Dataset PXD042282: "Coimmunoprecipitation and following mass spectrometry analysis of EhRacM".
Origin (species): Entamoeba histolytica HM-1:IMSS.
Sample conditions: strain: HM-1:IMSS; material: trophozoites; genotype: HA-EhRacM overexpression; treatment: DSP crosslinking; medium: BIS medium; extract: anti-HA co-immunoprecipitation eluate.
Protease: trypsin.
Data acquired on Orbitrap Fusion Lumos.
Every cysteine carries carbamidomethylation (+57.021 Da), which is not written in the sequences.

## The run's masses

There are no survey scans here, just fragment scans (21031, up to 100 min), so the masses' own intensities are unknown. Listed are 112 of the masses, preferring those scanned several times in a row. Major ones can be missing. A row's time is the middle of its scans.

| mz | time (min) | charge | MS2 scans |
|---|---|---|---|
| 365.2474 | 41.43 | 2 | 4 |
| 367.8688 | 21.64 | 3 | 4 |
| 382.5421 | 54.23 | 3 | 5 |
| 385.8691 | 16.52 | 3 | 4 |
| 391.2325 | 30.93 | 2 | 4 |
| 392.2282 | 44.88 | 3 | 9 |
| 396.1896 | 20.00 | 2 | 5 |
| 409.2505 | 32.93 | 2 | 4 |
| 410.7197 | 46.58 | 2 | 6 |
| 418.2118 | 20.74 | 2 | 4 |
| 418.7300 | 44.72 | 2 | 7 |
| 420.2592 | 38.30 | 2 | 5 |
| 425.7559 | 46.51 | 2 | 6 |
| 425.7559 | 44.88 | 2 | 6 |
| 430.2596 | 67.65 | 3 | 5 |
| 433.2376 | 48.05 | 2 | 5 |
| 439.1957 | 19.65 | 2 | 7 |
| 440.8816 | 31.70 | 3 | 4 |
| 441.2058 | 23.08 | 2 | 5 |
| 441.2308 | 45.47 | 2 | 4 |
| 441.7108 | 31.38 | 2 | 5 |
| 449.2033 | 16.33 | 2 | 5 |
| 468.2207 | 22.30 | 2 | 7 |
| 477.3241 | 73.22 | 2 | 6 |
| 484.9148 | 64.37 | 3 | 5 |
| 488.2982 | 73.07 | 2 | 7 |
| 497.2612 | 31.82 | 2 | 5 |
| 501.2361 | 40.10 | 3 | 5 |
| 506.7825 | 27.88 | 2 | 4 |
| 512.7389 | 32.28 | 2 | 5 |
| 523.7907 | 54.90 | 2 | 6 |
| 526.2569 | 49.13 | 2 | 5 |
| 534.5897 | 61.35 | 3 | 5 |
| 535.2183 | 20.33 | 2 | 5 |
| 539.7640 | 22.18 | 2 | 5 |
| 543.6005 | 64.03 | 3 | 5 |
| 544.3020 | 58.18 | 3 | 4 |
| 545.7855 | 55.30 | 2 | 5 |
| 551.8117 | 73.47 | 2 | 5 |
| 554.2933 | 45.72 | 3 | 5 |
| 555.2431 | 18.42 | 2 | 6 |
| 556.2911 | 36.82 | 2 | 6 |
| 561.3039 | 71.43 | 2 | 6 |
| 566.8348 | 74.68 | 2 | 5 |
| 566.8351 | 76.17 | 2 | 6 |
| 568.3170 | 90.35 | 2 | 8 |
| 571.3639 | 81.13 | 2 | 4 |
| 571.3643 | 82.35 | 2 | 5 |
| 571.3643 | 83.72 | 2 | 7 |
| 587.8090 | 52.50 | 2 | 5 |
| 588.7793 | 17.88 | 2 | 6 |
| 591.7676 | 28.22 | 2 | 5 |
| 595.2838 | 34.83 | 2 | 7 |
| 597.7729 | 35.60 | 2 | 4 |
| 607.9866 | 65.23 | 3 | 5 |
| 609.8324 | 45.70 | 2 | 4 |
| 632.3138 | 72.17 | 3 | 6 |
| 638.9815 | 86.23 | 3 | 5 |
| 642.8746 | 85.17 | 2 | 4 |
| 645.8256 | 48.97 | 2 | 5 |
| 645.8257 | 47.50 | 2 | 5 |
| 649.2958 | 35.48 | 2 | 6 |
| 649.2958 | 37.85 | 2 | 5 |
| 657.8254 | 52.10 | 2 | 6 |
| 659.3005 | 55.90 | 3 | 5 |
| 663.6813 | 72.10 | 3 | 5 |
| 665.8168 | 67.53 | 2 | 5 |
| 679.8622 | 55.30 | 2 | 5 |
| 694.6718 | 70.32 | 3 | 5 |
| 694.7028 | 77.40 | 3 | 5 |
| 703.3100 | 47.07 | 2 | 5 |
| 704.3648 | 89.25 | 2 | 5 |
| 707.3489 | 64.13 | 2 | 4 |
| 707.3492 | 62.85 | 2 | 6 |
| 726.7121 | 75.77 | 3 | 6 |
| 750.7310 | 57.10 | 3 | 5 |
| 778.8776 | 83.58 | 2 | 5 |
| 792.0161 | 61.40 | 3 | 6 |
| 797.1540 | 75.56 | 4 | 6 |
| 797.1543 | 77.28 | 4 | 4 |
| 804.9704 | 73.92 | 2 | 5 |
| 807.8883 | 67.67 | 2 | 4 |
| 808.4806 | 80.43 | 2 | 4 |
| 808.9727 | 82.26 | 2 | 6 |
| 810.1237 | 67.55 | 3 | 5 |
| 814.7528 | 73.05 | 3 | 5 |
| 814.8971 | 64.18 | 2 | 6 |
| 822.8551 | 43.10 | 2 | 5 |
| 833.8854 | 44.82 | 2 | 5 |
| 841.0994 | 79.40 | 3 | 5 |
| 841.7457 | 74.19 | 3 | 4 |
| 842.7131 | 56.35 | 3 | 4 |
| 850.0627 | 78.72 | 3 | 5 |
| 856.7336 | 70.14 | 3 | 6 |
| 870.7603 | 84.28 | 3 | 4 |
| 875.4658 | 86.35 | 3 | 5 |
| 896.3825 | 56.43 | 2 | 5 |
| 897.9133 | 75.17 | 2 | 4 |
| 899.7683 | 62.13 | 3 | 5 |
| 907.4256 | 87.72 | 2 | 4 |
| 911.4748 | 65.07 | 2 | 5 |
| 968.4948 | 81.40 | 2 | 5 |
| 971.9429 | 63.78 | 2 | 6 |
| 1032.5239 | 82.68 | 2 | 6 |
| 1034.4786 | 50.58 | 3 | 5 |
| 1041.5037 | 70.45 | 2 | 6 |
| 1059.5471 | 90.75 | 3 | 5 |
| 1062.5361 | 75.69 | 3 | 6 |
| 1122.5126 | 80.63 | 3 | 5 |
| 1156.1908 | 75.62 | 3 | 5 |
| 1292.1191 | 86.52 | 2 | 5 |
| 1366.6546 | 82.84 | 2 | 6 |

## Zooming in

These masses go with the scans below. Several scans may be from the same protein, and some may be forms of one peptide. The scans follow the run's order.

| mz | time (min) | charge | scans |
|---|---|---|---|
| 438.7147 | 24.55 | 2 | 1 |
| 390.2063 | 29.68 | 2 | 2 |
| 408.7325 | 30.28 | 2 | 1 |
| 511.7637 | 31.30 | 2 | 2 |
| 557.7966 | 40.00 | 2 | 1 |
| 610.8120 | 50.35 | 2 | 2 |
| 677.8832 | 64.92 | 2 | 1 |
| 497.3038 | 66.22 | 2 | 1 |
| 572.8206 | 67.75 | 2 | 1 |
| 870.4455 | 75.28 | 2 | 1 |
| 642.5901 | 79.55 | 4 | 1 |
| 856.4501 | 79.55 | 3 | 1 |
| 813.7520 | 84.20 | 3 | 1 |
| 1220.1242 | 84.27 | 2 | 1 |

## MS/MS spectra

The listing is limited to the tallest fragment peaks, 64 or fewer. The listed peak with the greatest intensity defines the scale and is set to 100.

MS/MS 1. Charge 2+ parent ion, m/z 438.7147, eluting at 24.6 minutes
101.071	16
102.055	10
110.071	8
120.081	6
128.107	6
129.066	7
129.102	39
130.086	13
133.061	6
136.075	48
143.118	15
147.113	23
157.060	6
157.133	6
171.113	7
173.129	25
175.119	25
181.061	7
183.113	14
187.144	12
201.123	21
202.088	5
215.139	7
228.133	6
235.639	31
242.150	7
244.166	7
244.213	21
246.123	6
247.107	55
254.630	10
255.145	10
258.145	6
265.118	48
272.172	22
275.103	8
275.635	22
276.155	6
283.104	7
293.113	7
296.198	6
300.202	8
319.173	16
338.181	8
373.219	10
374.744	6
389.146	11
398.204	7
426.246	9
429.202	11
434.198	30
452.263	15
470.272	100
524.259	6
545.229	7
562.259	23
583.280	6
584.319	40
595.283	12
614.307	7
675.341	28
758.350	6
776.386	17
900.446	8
Candidates, best first:
- EYNPTPR - very strong
Source protein: Lipid phosphate phosphatase, putative (EHI_169660, C4M8U7)
Fragment ions: 470.272 -> y4; 265.118 -> a2; 136.075 -> immonium Y; 584.319 -> y5; 235.639 -> y4^2+; 175.119 -> y1; 272.172 -> y2; 452.263 -> y4-H2O; 389.146 -> b3-H2O; 373.219 -> y3; 102.055 -> a1; 255.145 -> y2-NH3; 275.103 -> b2-H2O; 293.113 -> b2

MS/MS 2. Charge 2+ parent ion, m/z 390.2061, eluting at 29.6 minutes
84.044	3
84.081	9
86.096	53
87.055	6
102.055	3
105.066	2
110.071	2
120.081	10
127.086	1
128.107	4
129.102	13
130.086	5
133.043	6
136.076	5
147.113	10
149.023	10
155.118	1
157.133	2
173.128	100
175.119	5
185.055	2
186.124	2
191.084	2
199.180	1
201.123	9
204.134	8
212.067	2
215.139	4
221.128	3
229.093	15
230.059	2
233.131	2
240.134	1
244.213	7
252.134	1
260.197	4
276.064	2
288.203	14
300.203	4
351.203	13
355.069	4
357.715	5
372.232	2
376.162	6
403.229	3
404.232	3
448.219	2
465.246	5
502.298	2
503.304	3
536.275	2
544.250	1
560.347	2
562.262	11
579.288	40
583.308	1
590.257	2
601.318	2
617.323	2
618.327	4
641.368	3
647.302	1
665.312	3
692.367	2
Candidates, best first:
- SINNFGK - very strong
Source protein: Nucleolar protein 56 (EHI_122740, C4M5N2)
Fragment ions: 173.128 -> a2; 86.096 -> immonium L/I; 579.288 -> y5; 229.093 -> int. NN; 351.203 -> y3; 129.102 -> y1-H2O; 562.262 -> y5-NH3; 147.113 -> y1; 120.081 -> immonium F; 84.081 -> immonium K-NH3; 201.123 -> b2; 204.134 -> y2; 87.055 -> immonium N; 376.162 -> int. NNF; 130.086 -> y1-NH3; 465.246 -> y4; 692.367 -> y6; 448.219 -> y4-NH3; 186.124 -> y2-H2O

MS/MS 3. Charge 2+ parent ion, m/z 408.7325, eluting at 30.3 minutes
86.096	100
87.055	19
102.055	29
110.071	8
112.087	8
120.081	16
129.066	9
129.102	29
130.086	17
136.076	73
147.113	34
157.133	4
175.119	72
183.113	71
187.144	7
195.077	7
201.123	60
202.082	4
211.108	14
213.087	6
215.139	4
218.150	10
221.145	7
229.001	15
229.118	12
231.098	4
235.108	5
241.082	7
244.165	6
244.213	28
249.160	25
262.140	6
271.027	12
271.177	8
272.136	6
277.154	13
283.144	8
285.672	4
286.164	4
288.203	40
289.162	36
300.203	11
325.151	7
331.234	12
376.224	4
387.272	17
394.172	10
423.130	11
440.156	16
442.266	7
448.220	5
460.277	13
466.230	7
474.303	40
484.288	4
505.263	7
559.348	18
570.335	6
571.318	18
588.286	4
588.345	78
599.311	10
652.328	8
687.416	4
Candidates, best first:
- EVNSVIR - very strong
Source protein: Nucleolar protein 56 (EHI_122740, C4M5N2)
Fragment ions: 86.096 -> immonium L/I; 588.345 -> y5; 175.119 -> y1; 201.123 -> a2; 288.203 -> y2; 474.303 -> y4; 102.055 -> a1; 87.055 -> immonium N; 571.318 -> y5-NH3; 387.272 -> y3; 211.108 -> b2-H2O; 229.118 -> b2; 112.087 -> immonium R-NH3; 271.177 -> y2-NH3; 325.151 -> b3-H2O; 570.335 -> y5-H2O; 202.082 -> int. NS; 285.672 -> y5-H2O^2+; 687.416 -> y6; 286.164 -> y5-NH3^2+

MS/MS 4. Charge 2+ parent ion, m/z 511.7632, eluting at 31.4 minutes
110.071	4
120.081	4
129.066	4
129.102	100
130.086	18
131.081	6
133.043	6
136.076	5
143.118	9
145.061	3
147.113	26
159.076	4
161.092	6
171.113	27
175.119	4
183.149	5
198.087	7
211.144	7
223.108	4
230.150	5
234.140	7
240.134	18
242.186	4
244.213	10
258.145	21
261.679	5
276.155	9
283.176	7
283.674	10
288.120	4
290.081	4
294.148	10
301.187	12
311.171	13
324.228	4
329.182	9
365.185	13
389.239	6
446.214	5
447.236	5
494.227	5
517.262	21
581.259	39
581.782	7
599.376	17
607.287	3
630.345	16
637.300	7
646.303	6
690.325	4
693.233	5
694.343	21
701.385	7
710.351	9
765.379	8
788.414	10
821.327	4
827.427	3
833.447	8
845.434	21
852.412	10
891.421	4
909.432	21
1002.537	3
Candidates, best first:
- LGSAISEAM[Oxidation]K - very strong
Source protein: Nucleolar protein 56 (EHI_122740, C4M5N2)
Fragment ions: 129.102 -> y1-H2O; 581.259 -> y5; 171.113 -> b2; 147.113 -> y1; 694.343 -> y6; 909.432 -> y9; 517.262 -> y5-CH4SO; 845.434 -> y9-CH4SO; 258.145 -> b3; 130.086 -> y1-NH3; 240.134 -> b3-H2O; 630.345 -> y6-CH4SO; 365.185 -> y3; 311.171 -> b4-H2O; 301.187 -> a4; 788.414 -> y8-CH4SO; 852.412 -> y8; 294.148 -> y2; 143.118 -> a2; 329.182 -> b4; 765.379 -> y7; 701.385 -> y7-CH4SO; 131.081 -> int. SA-CO; 494.227 -> y4; 230.150 -> a3; 446.214 -> y9-H2O^2+; 159.076 -> int. SA; 891.421 -> y9-H2O; 288.120 -> int. SEA; 145.061 -> int. GS

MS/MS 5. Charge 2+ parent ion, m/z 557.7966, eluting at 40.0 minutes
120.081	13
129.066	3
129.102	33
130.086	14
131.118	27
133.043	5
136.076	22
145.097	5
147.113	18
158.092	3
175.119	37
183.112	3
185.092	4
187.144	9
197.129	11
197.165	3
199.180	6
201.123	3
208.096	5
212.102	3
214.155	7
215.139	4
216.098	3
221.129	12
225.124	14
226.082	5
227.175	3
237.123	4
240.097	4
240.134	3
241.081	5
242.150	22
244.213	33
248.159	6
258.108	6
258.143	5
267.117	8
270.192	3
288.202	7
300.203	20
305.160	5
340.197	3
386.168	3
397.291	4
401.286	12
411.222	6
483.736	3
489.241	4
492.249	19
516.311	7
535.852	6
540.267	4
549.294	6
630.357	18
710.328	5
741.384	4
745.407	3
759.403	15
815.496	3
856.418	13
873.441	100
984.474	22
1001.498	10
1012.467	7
Candidates, best first:
- IQNENDLIR - very strong
Source protein: Sec1 family protein (EHI_000910, A0A8U0WP25)
Fragment ions: 873.441 -> y7; 175.119 -> y1; 242.150 -> b2; 984.474 -> y8-NH3; 492.249 -> y8-H2O^2+; 630.357 -> y5; 759.403 -> y6; 225.124 -> b2-NH3; 856.418 -> y7-NH3; 401.286 -> y3; 1001.498 -> y8; 288.202 -> y2; 214.155 -> a2; 516.311 -> y4; 199.180 -> int. LI-CO; 741.384 -> y6-H2O; 158.092 -> y1-NH3; 270.192 -> y2-H2O; 227.175 -> int. LI

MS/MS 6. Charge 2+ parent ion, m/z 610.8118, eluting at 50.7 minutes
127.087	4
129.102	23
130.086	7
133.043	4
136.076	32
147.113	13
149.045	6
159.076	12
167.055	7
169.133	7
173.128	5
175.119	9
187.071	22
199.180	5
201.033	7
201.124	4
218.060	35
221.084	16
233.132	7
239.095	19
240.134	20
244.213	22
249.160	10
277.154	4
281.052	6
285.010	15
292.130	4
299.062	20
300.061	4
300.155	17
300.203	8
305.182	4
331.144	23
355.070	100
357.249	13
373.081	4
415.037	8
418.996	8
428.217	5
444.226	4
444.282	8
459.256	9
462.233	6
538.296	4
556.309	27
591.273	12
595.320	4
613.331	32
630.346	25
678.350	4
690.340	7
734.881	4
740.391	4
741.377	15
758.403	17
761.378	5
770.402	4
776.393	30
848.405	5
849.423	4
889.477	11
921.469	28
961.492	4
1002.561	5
Candidates, best first:
- DALYQGESPLK - very strong
Source protein: Tetratricopeptide repeat protein (EHI_183540, C4M733)
Fragment ions: 136.076 -> immonium Y; 921.469 -> y8; 630.346 -> y6; 129.102 -> y1-H2O; 187.071 -> b2; 758.403 -> y7; 300.155 -> b3; 741.377 -> y7-NH3; 357.249 -> y3; 147.113 -> y1; 591.273 -> b5; 159.076 -> a2; 444.282 -> y4; 130.086 -> y1-NH3; 462.233 -> int. LYQG; 740.391 -> y7-H2O
Apparently also in the isolation window: GCLLYGPPGTGK, 2+, precursor 610.31. Ions: 218.060 -> b2; 305.182 -> y3; 331.144 -> b3; 444.226 -> b4; 459.256 -> y5; 556.309 -> y6; 613.331 -> y7; 776.393 -> y8; 889.477 -> y9; 1002.561 -> y10

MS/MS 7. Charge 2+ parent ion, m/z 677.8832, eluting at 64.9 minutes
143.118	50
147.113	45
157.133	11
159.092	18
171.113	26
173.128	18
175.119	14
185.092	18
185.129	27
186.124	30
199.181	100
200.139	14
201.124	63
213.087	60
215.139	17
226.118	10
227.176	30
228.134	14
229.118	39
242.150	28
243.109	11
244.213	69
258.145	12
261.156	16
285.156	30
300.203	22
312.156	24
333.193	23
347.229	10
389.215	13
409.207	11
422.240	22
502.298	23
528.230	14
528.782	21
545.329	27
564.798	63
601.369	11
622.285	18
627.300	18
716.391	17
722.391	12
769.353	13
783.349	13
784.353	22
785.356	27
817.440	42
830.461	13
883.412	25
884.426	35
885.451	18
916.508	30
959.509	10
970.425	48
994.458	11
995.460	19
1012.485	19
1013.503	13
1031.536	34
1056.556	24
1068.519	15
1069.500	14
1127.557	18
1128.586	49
Candidates, best first:
- IIPDVTDVIQNK - very strong
Source protein: Sec1 family protein (EHI_000910, A0A8U0WP25)
Fragment ions: 199.181 -> a2; 564.798 -> y10^2+; 1128.586 -> y10; 147.113 -> y1; 817.440 -> y7; 1031.536 -> y9; 227.176 -> b2; 916.508 -> y8; 312.156 -> int. PDV; 502.298 -> y4; 627.300 -> int. PDVTDV; 716.391 -> y6; 261.156 -> y2; 528.230 -> int. PDVTD; 389.215 -> y3; 601.369 -> y5

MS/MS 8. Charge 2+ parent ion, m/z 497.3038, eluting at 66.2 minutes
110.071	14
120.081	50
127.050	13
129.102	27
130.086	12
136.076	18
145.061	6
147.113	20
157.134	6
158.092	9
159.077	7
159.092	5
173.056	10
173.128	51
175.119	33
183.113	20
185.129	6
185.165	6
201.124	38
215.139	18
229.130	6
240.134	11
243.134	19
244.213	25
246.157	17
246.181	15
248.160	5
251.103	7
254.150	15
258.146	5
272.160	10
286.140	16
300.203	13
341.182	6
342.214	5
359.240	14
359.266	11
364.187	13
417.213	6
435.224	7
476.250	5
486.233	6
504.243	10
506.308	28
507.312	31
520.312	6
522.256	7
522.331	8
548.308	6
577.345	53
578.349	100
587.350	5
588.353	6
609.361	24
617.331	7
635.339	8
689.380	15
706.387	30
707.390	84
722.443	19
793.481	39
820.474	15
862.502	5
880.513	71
Candidates, best first:
- ISALSYLVK - very strong
Source protein: Tetratricopeptide repeat protein (EHI_183540, C4M733)
Fragment ions: 880.513 -> y8; 173.128 -> a2; 793.481 -> y7; 201.124 -> b2; 129.102 -> y1-H2O; 609.361 -> y5; 183.113 -> b2-H2O; 147.113 -> y1; 722.443 -> y6; 136.076 -> immonium Y; 254.150 -> b3-H2O; 246.181 -> y2; 364.187 -> int. LSY; 130.086 -> y1-NH3; 359.266 -> y3; 272.160 -> b3; 522.331 -> y4; 635.339 -> b6; 617.331 -> b6-H2O; 435.224 -> int. ALSY; 862.502 -> y8-H2O
Apparently also in the isolation window: GDLEAFLAR, 2+, precursor 496.26. Ions: 173.056 -> b2; 175.119 -> y1; 246.157 -> y2; 286.140 -> b3; 359.240 -> y3; 506.308 -> y4; 577.345 -> y5; 706.387 -> y6

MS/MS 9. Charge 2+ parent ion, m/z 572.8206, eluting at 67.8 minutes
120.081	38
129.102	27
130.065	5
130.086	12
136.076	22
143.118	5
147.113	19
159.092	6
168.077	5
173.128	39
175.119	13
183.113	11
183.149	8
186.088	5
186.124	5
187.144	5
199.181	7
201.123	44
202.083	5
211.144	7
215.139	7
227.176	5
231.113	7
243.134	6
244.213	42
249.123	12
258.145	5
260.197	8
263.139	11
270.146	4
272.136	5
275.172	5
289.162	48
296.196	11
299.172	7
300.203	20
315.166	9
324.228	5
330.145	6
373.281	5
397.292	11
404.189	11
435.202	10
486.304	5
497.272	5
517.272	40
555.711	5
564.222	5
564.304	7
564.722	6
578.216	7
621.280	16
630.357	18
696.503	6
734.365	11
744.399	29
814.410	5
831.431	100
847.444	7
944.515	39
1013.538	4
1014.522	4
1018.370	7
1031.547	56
Candidates, best first:
- ISISNILDNR - very strong
Source protein: Sec1 family protein (EHI_000910, A0A8U0WP25)
Fragment ions: 831.431 -> y7; 1031.547 -> y9; 289.162 -> y2; 201.123 -> b2; 517.272 -> y4; 173.128 -> a2; 944.515 -> y8; 744.399 -> y6; 630.357 -> y5; 175.119 -> y1; 404.189 -> y3; 183.113 -> b2-H2O; 296.196 -> b3-H2O; 315.166 -> int. ISN; 199.181 -> int. IL-CO; 564.304 -> precursor-NH3^2+; 814.410 -> y7-NH3; 227.176 -> int. IL; 202.083 -> int. SN; 497.272 -> b5-H2O; 272.136 -> y2-NH3; 1014.522 -> y9-NH3; 1013.538 -> y9-H2O
Apparently also in the isolation window: QGLLLWCQK, 2+, precursor 573.31. Ions: 147.113 -> y1; 186.088 -> b2; 275.172 -> y2; 299.172 -> b3; 435.202 -> y3; 621.280 -> y4; 734.365 -> y5; 847.444 -> y6

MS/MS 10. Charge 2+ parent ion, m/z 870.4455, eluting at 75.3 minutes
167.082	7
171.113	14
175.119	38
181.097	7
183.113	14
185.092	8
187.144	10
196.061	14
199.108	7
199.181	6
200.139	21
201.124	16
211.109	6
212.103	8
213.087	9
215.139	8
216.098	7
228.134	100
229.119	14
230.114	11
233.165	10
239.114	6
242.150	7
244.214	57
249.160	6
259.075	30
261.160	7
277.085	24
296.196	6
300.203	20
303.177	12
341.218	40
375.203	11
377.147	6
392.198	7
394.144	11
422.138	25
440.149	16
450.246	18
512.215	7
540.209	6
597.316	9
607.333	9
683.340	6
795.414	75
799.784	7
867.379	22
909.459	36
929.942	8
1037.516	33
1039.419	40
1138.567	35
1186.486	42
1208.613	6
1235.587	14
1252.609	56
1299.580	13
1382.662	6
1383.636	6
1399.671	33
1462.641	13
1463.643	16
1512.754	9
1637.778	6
Candidates, best first:
- LNLFNTQNPTFFQR - very strong
Source protein: Sec1 family protein (EHI_000910, A0A8U0WP25)
Fragment ions: 228.134 -> b2; 795.414 -> y6; 1252.609 -> y10; 341.218 -> b3; 175.119 -> y1; 909.459 -> y7; 1138.567 -> y9; 1037.516 -> y8; 1399.671 -> y11; 200.139 -> a2; 450.246 -> y3; 1235.587 -> y10-NH3; 171.113 -> int. PT-CO; 303.177 -> y2; 375.203 -> int. NLF; 230.114 -> int. TQ; 233.165 -> int. LF-CO; 1512.754 -> y12; 597.316 -> y4; 212.103 -> int. NP; 199.108 -> int. PT; 261.160 -> int. LF; 181.097 -> int. PT-H2O; 216.098 -> int. NT; 211.109 -> b2-NH3

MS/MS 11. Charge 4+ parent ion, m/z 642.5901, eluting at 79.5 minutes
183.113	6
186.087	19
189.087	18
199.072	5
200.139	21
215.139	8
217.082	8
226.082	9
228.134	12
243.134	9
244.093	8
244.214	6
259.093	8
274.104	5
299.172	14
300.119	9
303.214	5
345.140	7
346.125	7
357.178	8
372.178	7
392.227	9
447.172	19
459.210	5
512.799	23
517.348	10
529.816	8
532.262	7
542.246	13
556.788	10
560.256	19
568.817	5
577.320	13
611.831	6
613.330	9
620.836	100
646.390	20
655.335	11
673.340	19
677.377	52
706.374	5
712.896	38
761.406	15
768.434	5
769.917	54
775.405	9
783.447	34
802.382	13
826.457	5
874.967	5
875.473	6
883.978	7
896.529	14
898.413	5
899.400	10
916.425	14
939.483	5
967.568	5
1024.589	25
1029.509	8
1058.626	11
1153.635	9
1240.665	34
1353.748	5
Candidates, best first:
- TSEELLENINAISEGALHETLRK - very strong
Source protein: Nucleolar protein 56 (EHI_122740, C4M5N2)
Fragment ions: 620.836 -> y11^2+; 769.917 -> y14^2+; 677.377 -> y12^2+; 712.896 -> y13^2+; 1240.665 -> y11; 783.447 -> y6; 1024.589 -> y9; 512.799 -> y9^2+; 200.139 -> y3-NH3^2+; 646.390 -> y5; 560.256 -> b5; 673.340 -> b6; 447.172 -> b4; 186.087 -> int. NA; 189.087 -> b2; 761.406 -> y14-NH3^2+; 916.425 -> b8; 299.172 -> int. INA; 896.529 -> y7; 542.246 -> b5-H2O; 577.320 -> y10^2+; 802.382 -> b7; 228.134 -> int. NI; 655.335 -> b6-H2O; 899.400 -> b8-NH3; 517.348 -> y4; 243.134 -> int. EL; 392.227 -> y6^2+; 300.119 -> b3-H2O; 226.082 -> int. EN-H2O; 1153.635 -> y10; 217.082 -> int. SE; 1029.509 -> b9; 215.139 -> int. TL; 259.093 -> int. EE; 244.093 -> int. EN; 357.178 -> int. LEN; 372.178 -> int. EEL; 532.262 -> a5; 346.125 -> int. SEE; 345.140 -> int. SEGA; 875.473 -> y16-NH3^2+ isotope; 611.831 -> y11-H2O^2+; 826.457 -> y15^2+; 199.072 -> int. SE-H2O; 967.568 -> y8; 459.210 -> int. SEEL; 274.104 -> int. SEG; 303.214 -> y2; 939.483 -> y17-NH3^2+; 1353.748 -> y12; 874.967 -> y16-NH3^2+; 898.413 -> b8-H2O

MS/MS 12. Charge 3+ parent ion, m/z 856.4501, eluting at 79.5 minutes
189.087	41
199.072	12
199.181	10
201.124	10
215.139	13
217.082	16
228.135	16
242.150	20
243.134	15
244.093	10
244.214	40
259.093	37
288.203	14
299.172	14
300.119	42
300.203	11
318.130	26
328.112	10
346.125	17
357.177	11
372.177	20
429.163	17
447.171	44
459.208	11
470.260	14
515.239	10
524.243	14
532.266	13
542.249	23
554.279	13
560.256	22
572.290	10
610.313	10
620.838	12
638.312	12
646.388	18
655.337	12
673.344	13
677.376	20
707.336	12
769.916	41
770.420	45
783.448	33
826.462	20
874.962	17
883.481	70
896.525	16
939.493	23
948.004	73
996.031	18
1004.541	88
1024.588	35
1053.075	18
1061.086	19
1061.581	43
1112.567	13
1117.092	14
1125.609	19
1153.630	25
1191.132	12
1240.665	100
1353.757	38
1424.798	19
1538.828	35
Same neutral mass as scan 11, in a different charge state and at about the same time. The peaks in common include that scan's y9, y10, y11, y11^2+, y12, y12^2+, y14^2+ and y15^2+.
Candidates, best first:
- TSEELLENINAISEGALHETLRK - very strong
Source protein: Nucleolar protein 56 (EHI_122740, C4M5N2)
Fragment ions: 1240.665 -> y11; 1004.541 -> y18^2+; 948.004 -> y17^2+; 883.481 -> y16^2+; 770.420 -> y14^2+ isotope; 447.171 -> b4; 1061.581 -> y19^2+ isotope; 300.119 -> b3-H2O; 189.087 -> b2; 769.916 -> y14^2+; 1353.757 -> y12; 259.093 -> int. EE; 1024.588 -> y9; 1538.828 -> y14; 783.448 -> y6; 318.130 -> b3; 1153.630 -> y10; 542.249 -> b5-H2O; 939.493 -> y17-NH3^2+; 560.256 -> b5; 242.150 -> int. GAL; 372.177 -> int. EEL; 677.376 -> y12^2+; 826.462 -> y15^2+; 1125.609 -> y20^2+; 1061.086 -> y19^2+; 1424.798 -> y13; 996.031 -> y18-NH3^2+; 646.388 -> y5; 429.163 -> b4-H2O; 346.125 -> int. SEE; 874.962 -> y16-NH3^2+; 217.082 -> int. SE; 896.525 -> y7; 228.135 -> int. NI; 243.134 -> int. EL; 299.172 -> int. INA; 470.260 -> int. LLEN; 1117.092 -> y20-NH3^2+; 215.139 -> int. TL; 673.344 -> b6; 620.838 -> y11^2+; 655.337 -> b6-H2O; 199.072 -> int. SE-H2O; 357.177 -> int. LEN; 459.208 -> int. SEEL; 201.124 -> int. IS; 328.112 -> int. SEE-H2O; 244.093 -> int. EN

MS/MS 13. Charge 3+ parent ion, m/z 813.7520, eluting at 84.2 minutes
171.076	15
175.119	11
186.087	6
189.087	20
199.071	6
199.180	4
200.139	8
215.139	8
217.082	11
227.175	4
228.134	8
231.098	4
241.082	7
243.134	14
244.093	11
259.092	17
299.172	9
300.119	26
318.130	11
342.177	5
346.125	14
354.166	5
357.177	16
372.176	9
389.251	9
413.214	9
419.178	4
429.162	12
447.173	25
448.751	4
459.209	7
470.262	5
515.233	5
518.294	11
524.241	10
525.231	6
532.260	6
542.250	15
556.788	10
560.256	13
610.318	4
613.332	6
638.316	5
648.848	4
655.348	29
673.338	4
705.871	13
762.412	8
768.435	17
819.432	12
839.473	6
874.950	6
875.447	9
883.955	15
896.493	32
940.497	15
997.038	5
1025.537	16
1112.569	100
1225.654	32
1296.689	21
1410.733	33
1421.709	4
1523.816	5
Against scan 12, the neutral mass is about 128.09 Da lighter. The peaks in common include that scan's b2, b3, b4, b5 and b6. Moved by the same mass: scan 12's y5 to 518.294 (y4 here), y6 to 655.348 (y5 here), y7 to 768.435 (y6 here), y9 to 896.493 (y8 here), y10 to 1025.537 (y9 here).
Candidates, best first:
- TSEELLENINAISEGALHETLR - very strong
Source protein: Nucleolar protein 56 (EHI_122740, C4M5N2)
Fragment ions: 1112.569 -> y10; 1410.733 -> y13; 896.493 -> y8; 1225.654 -> y11; 655.348 -> y5; 300.119 -> b3-H2O; 447.173 -> b4; 1296.689 -> y12; 189.087 -> b2; 259.092 -> int. EE; 768.435 -> y6; 1025.537 -> y9; 357.177 -> int. LEN; 542.250 -> b5-H2O; 171.076 -> b2-H2O; 883.955 -> y16^2+; 940.497 -> y17^2+; 346.125 -> int. SEE; 243.134 -> int. EL; 705.871 -> y13^2+; 560.256 -> b5; 819.432 -> y15^2+; 429.162 -> b4-H2O; 175.119 -> y1; 217.082 -> int. SE; 318.130 -> b3; 244.093 -> int. EN; 518.294 -> y4; 556.788 -> y10^2+; 372.176 -> int. EEL; 299.172 -> int. INA; 389.251 -> y3; 413.214 -> int. NINA; 875.447 -> y16-NH3^2+; 762.412 -> y14^2+; 228.134 -> int. NI; 200.139 -> int. NI-CO; 215.139 -> int. TL; 241.082 -> int. EE-H2O; 459.209 -> int. SEEL; 532.260 -> a5; 613.332 -> y11^2+; 186.087 -> int. NA; 874.950 -> y16-H2O^2+; 199.071 -> int. SE-H2O; 839.473 -> y7; 470.262 -> int. LLEN; 354.166 -> int. EEL-H2O; 342.177 -> int. NIN; 1523.816 -> y14; 997.038 -> y18^2+; 227.175 -> int. LL; 648.848 -> y12^2+; 231.098 -> int. ET; 448.751 -> y8^2+; 673.338 -> b6; 199.180 -> int. LL-CO; 419.178 -> a4

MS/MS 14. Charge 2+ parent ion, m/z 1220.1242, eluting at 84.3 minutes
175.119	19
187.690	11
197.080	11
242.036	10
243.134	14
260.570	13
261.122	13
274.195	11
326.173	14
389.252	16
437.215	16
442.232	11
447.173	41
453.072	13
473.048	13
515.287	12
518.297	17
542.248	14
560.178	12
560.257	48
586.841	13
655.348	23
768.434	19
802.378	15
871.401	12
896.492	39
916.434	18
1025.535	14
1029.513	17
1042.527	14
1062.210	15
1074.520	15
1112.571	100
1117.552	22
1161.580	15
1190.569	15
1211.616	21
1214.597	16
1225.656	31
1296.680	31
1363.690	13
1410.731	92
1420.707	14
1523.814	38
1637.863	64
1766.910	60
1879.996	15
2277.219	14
The same neutral mass as scan 13, at another charge and at about the same time. Shared peaks include scan 13's y6, y8, y9, y10, y11, y12, y13 and y14.
Candidates, best first:
- TSEELLENINAISEGALHETLR - very strong
Source protein: Nucleolar protein 56 (EHI_122740, C4M5N2)
Fragment ions: 1112.571 -> y10; 1410.731 -> y13; 1637.863 -> y15; 1766.910 -> y16; 560.257 -> b5; 447.173 -> b4; 896.492 -> y8; 1523.814 -> y14; 1225.656 -> y11; 1296.680 -> y12; 655.348 -> y5; 1117.552 -> y20-NH3^2+; 1211.616 -> precursor-NH3^2+; 768.434 -> y6; 175.119 -> y1; 916.434 -> b8; 518.297 -> y4; 1029.513 -> b9; 389.252 -> y3; 1214.597 -> b11; 802.378 -> b7; 1879.996 -> y17; 243.134 -> int. EL; 542.248 -> b5-H2O; 1025.535 -> y9

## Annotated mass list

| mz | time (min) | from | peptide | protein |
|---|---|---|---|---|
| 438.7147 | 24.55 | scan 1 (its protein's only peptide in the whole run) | EYNPTPR | Lipid phosphate phosphatase, putative (C4M8U7) (rests on one peptide) |
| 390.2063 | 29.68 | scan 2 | SINNFGK | Nucleolar protein 56 (C4M5N2) |
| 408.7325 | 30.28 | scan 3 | EVNSVIR | Nucleolar protein 56 (C4M5N2) |
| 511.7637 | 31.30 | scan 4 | LGSAISEAM[Oxidation]K | Nucleolar protein 56 (C4M5N2) |
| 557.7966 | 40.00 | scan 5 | IQNENDLIR | Sec1 family protein (A0A8U0WP25) |
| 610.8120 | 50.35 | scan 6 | DALYQGESPLK | Tetratricopeptide repeat protein (C4M733) |
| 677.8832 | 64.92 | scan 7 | IIPDVTDVIQNK | Sec1 family protein (A0A8U0WP25) |
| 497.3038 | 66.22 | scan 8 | ISALSYLVK | Tetratricopeptide repeat protein (C4M733) |
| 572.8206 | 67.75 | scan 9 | ISISNILDNR | Sec1 family protein (A0A8U0WP25) |
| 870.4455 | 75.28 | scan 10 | LNLFNTQNPTFFQR | Sec1 family protein (A0A8U0WP25) |
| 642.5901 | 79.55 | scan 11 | TSEELLENINAISEGALHETLRK | Nucleolar protein 56 (C4M5N2) |
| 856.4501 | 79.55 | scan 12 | TSEELLENINAISEGALHETLRK | Nucleolar protein 56 (C4M5N2) |
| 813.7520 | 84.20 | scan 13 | TSEELLENINAISEGALHETLR | Nucleolar protein 56 (C4M5N2) |
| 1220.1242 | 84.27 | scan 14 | TSEELLENINAISEGALHETLR | Nucleolar protein 56 (C4M5N2) |

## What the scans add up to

- Scans 2, 3, 4, 11, 12, 13 and 14: 5 peptides of Nucleolar protein 56 (EHI_122740, C4M5N2). These scans cover residues 33-39, 54-76, 94-103 and 111-117 of its 453 residues.
- Scans 5, 7, 9 and 10: 4 peptides of Sec1 family protein (EHI_000910, A0A8U0WP25). These scans cover residues 220-233, 298-309, 416-424 and 528-537 of its 593 residues.
- Scans 6 and 8: 2 peptides of Tetratricopeptide repeat protein (EHI_183540, C4M733). These scans cover residues 201-211 and 414-422 of its 521 residues.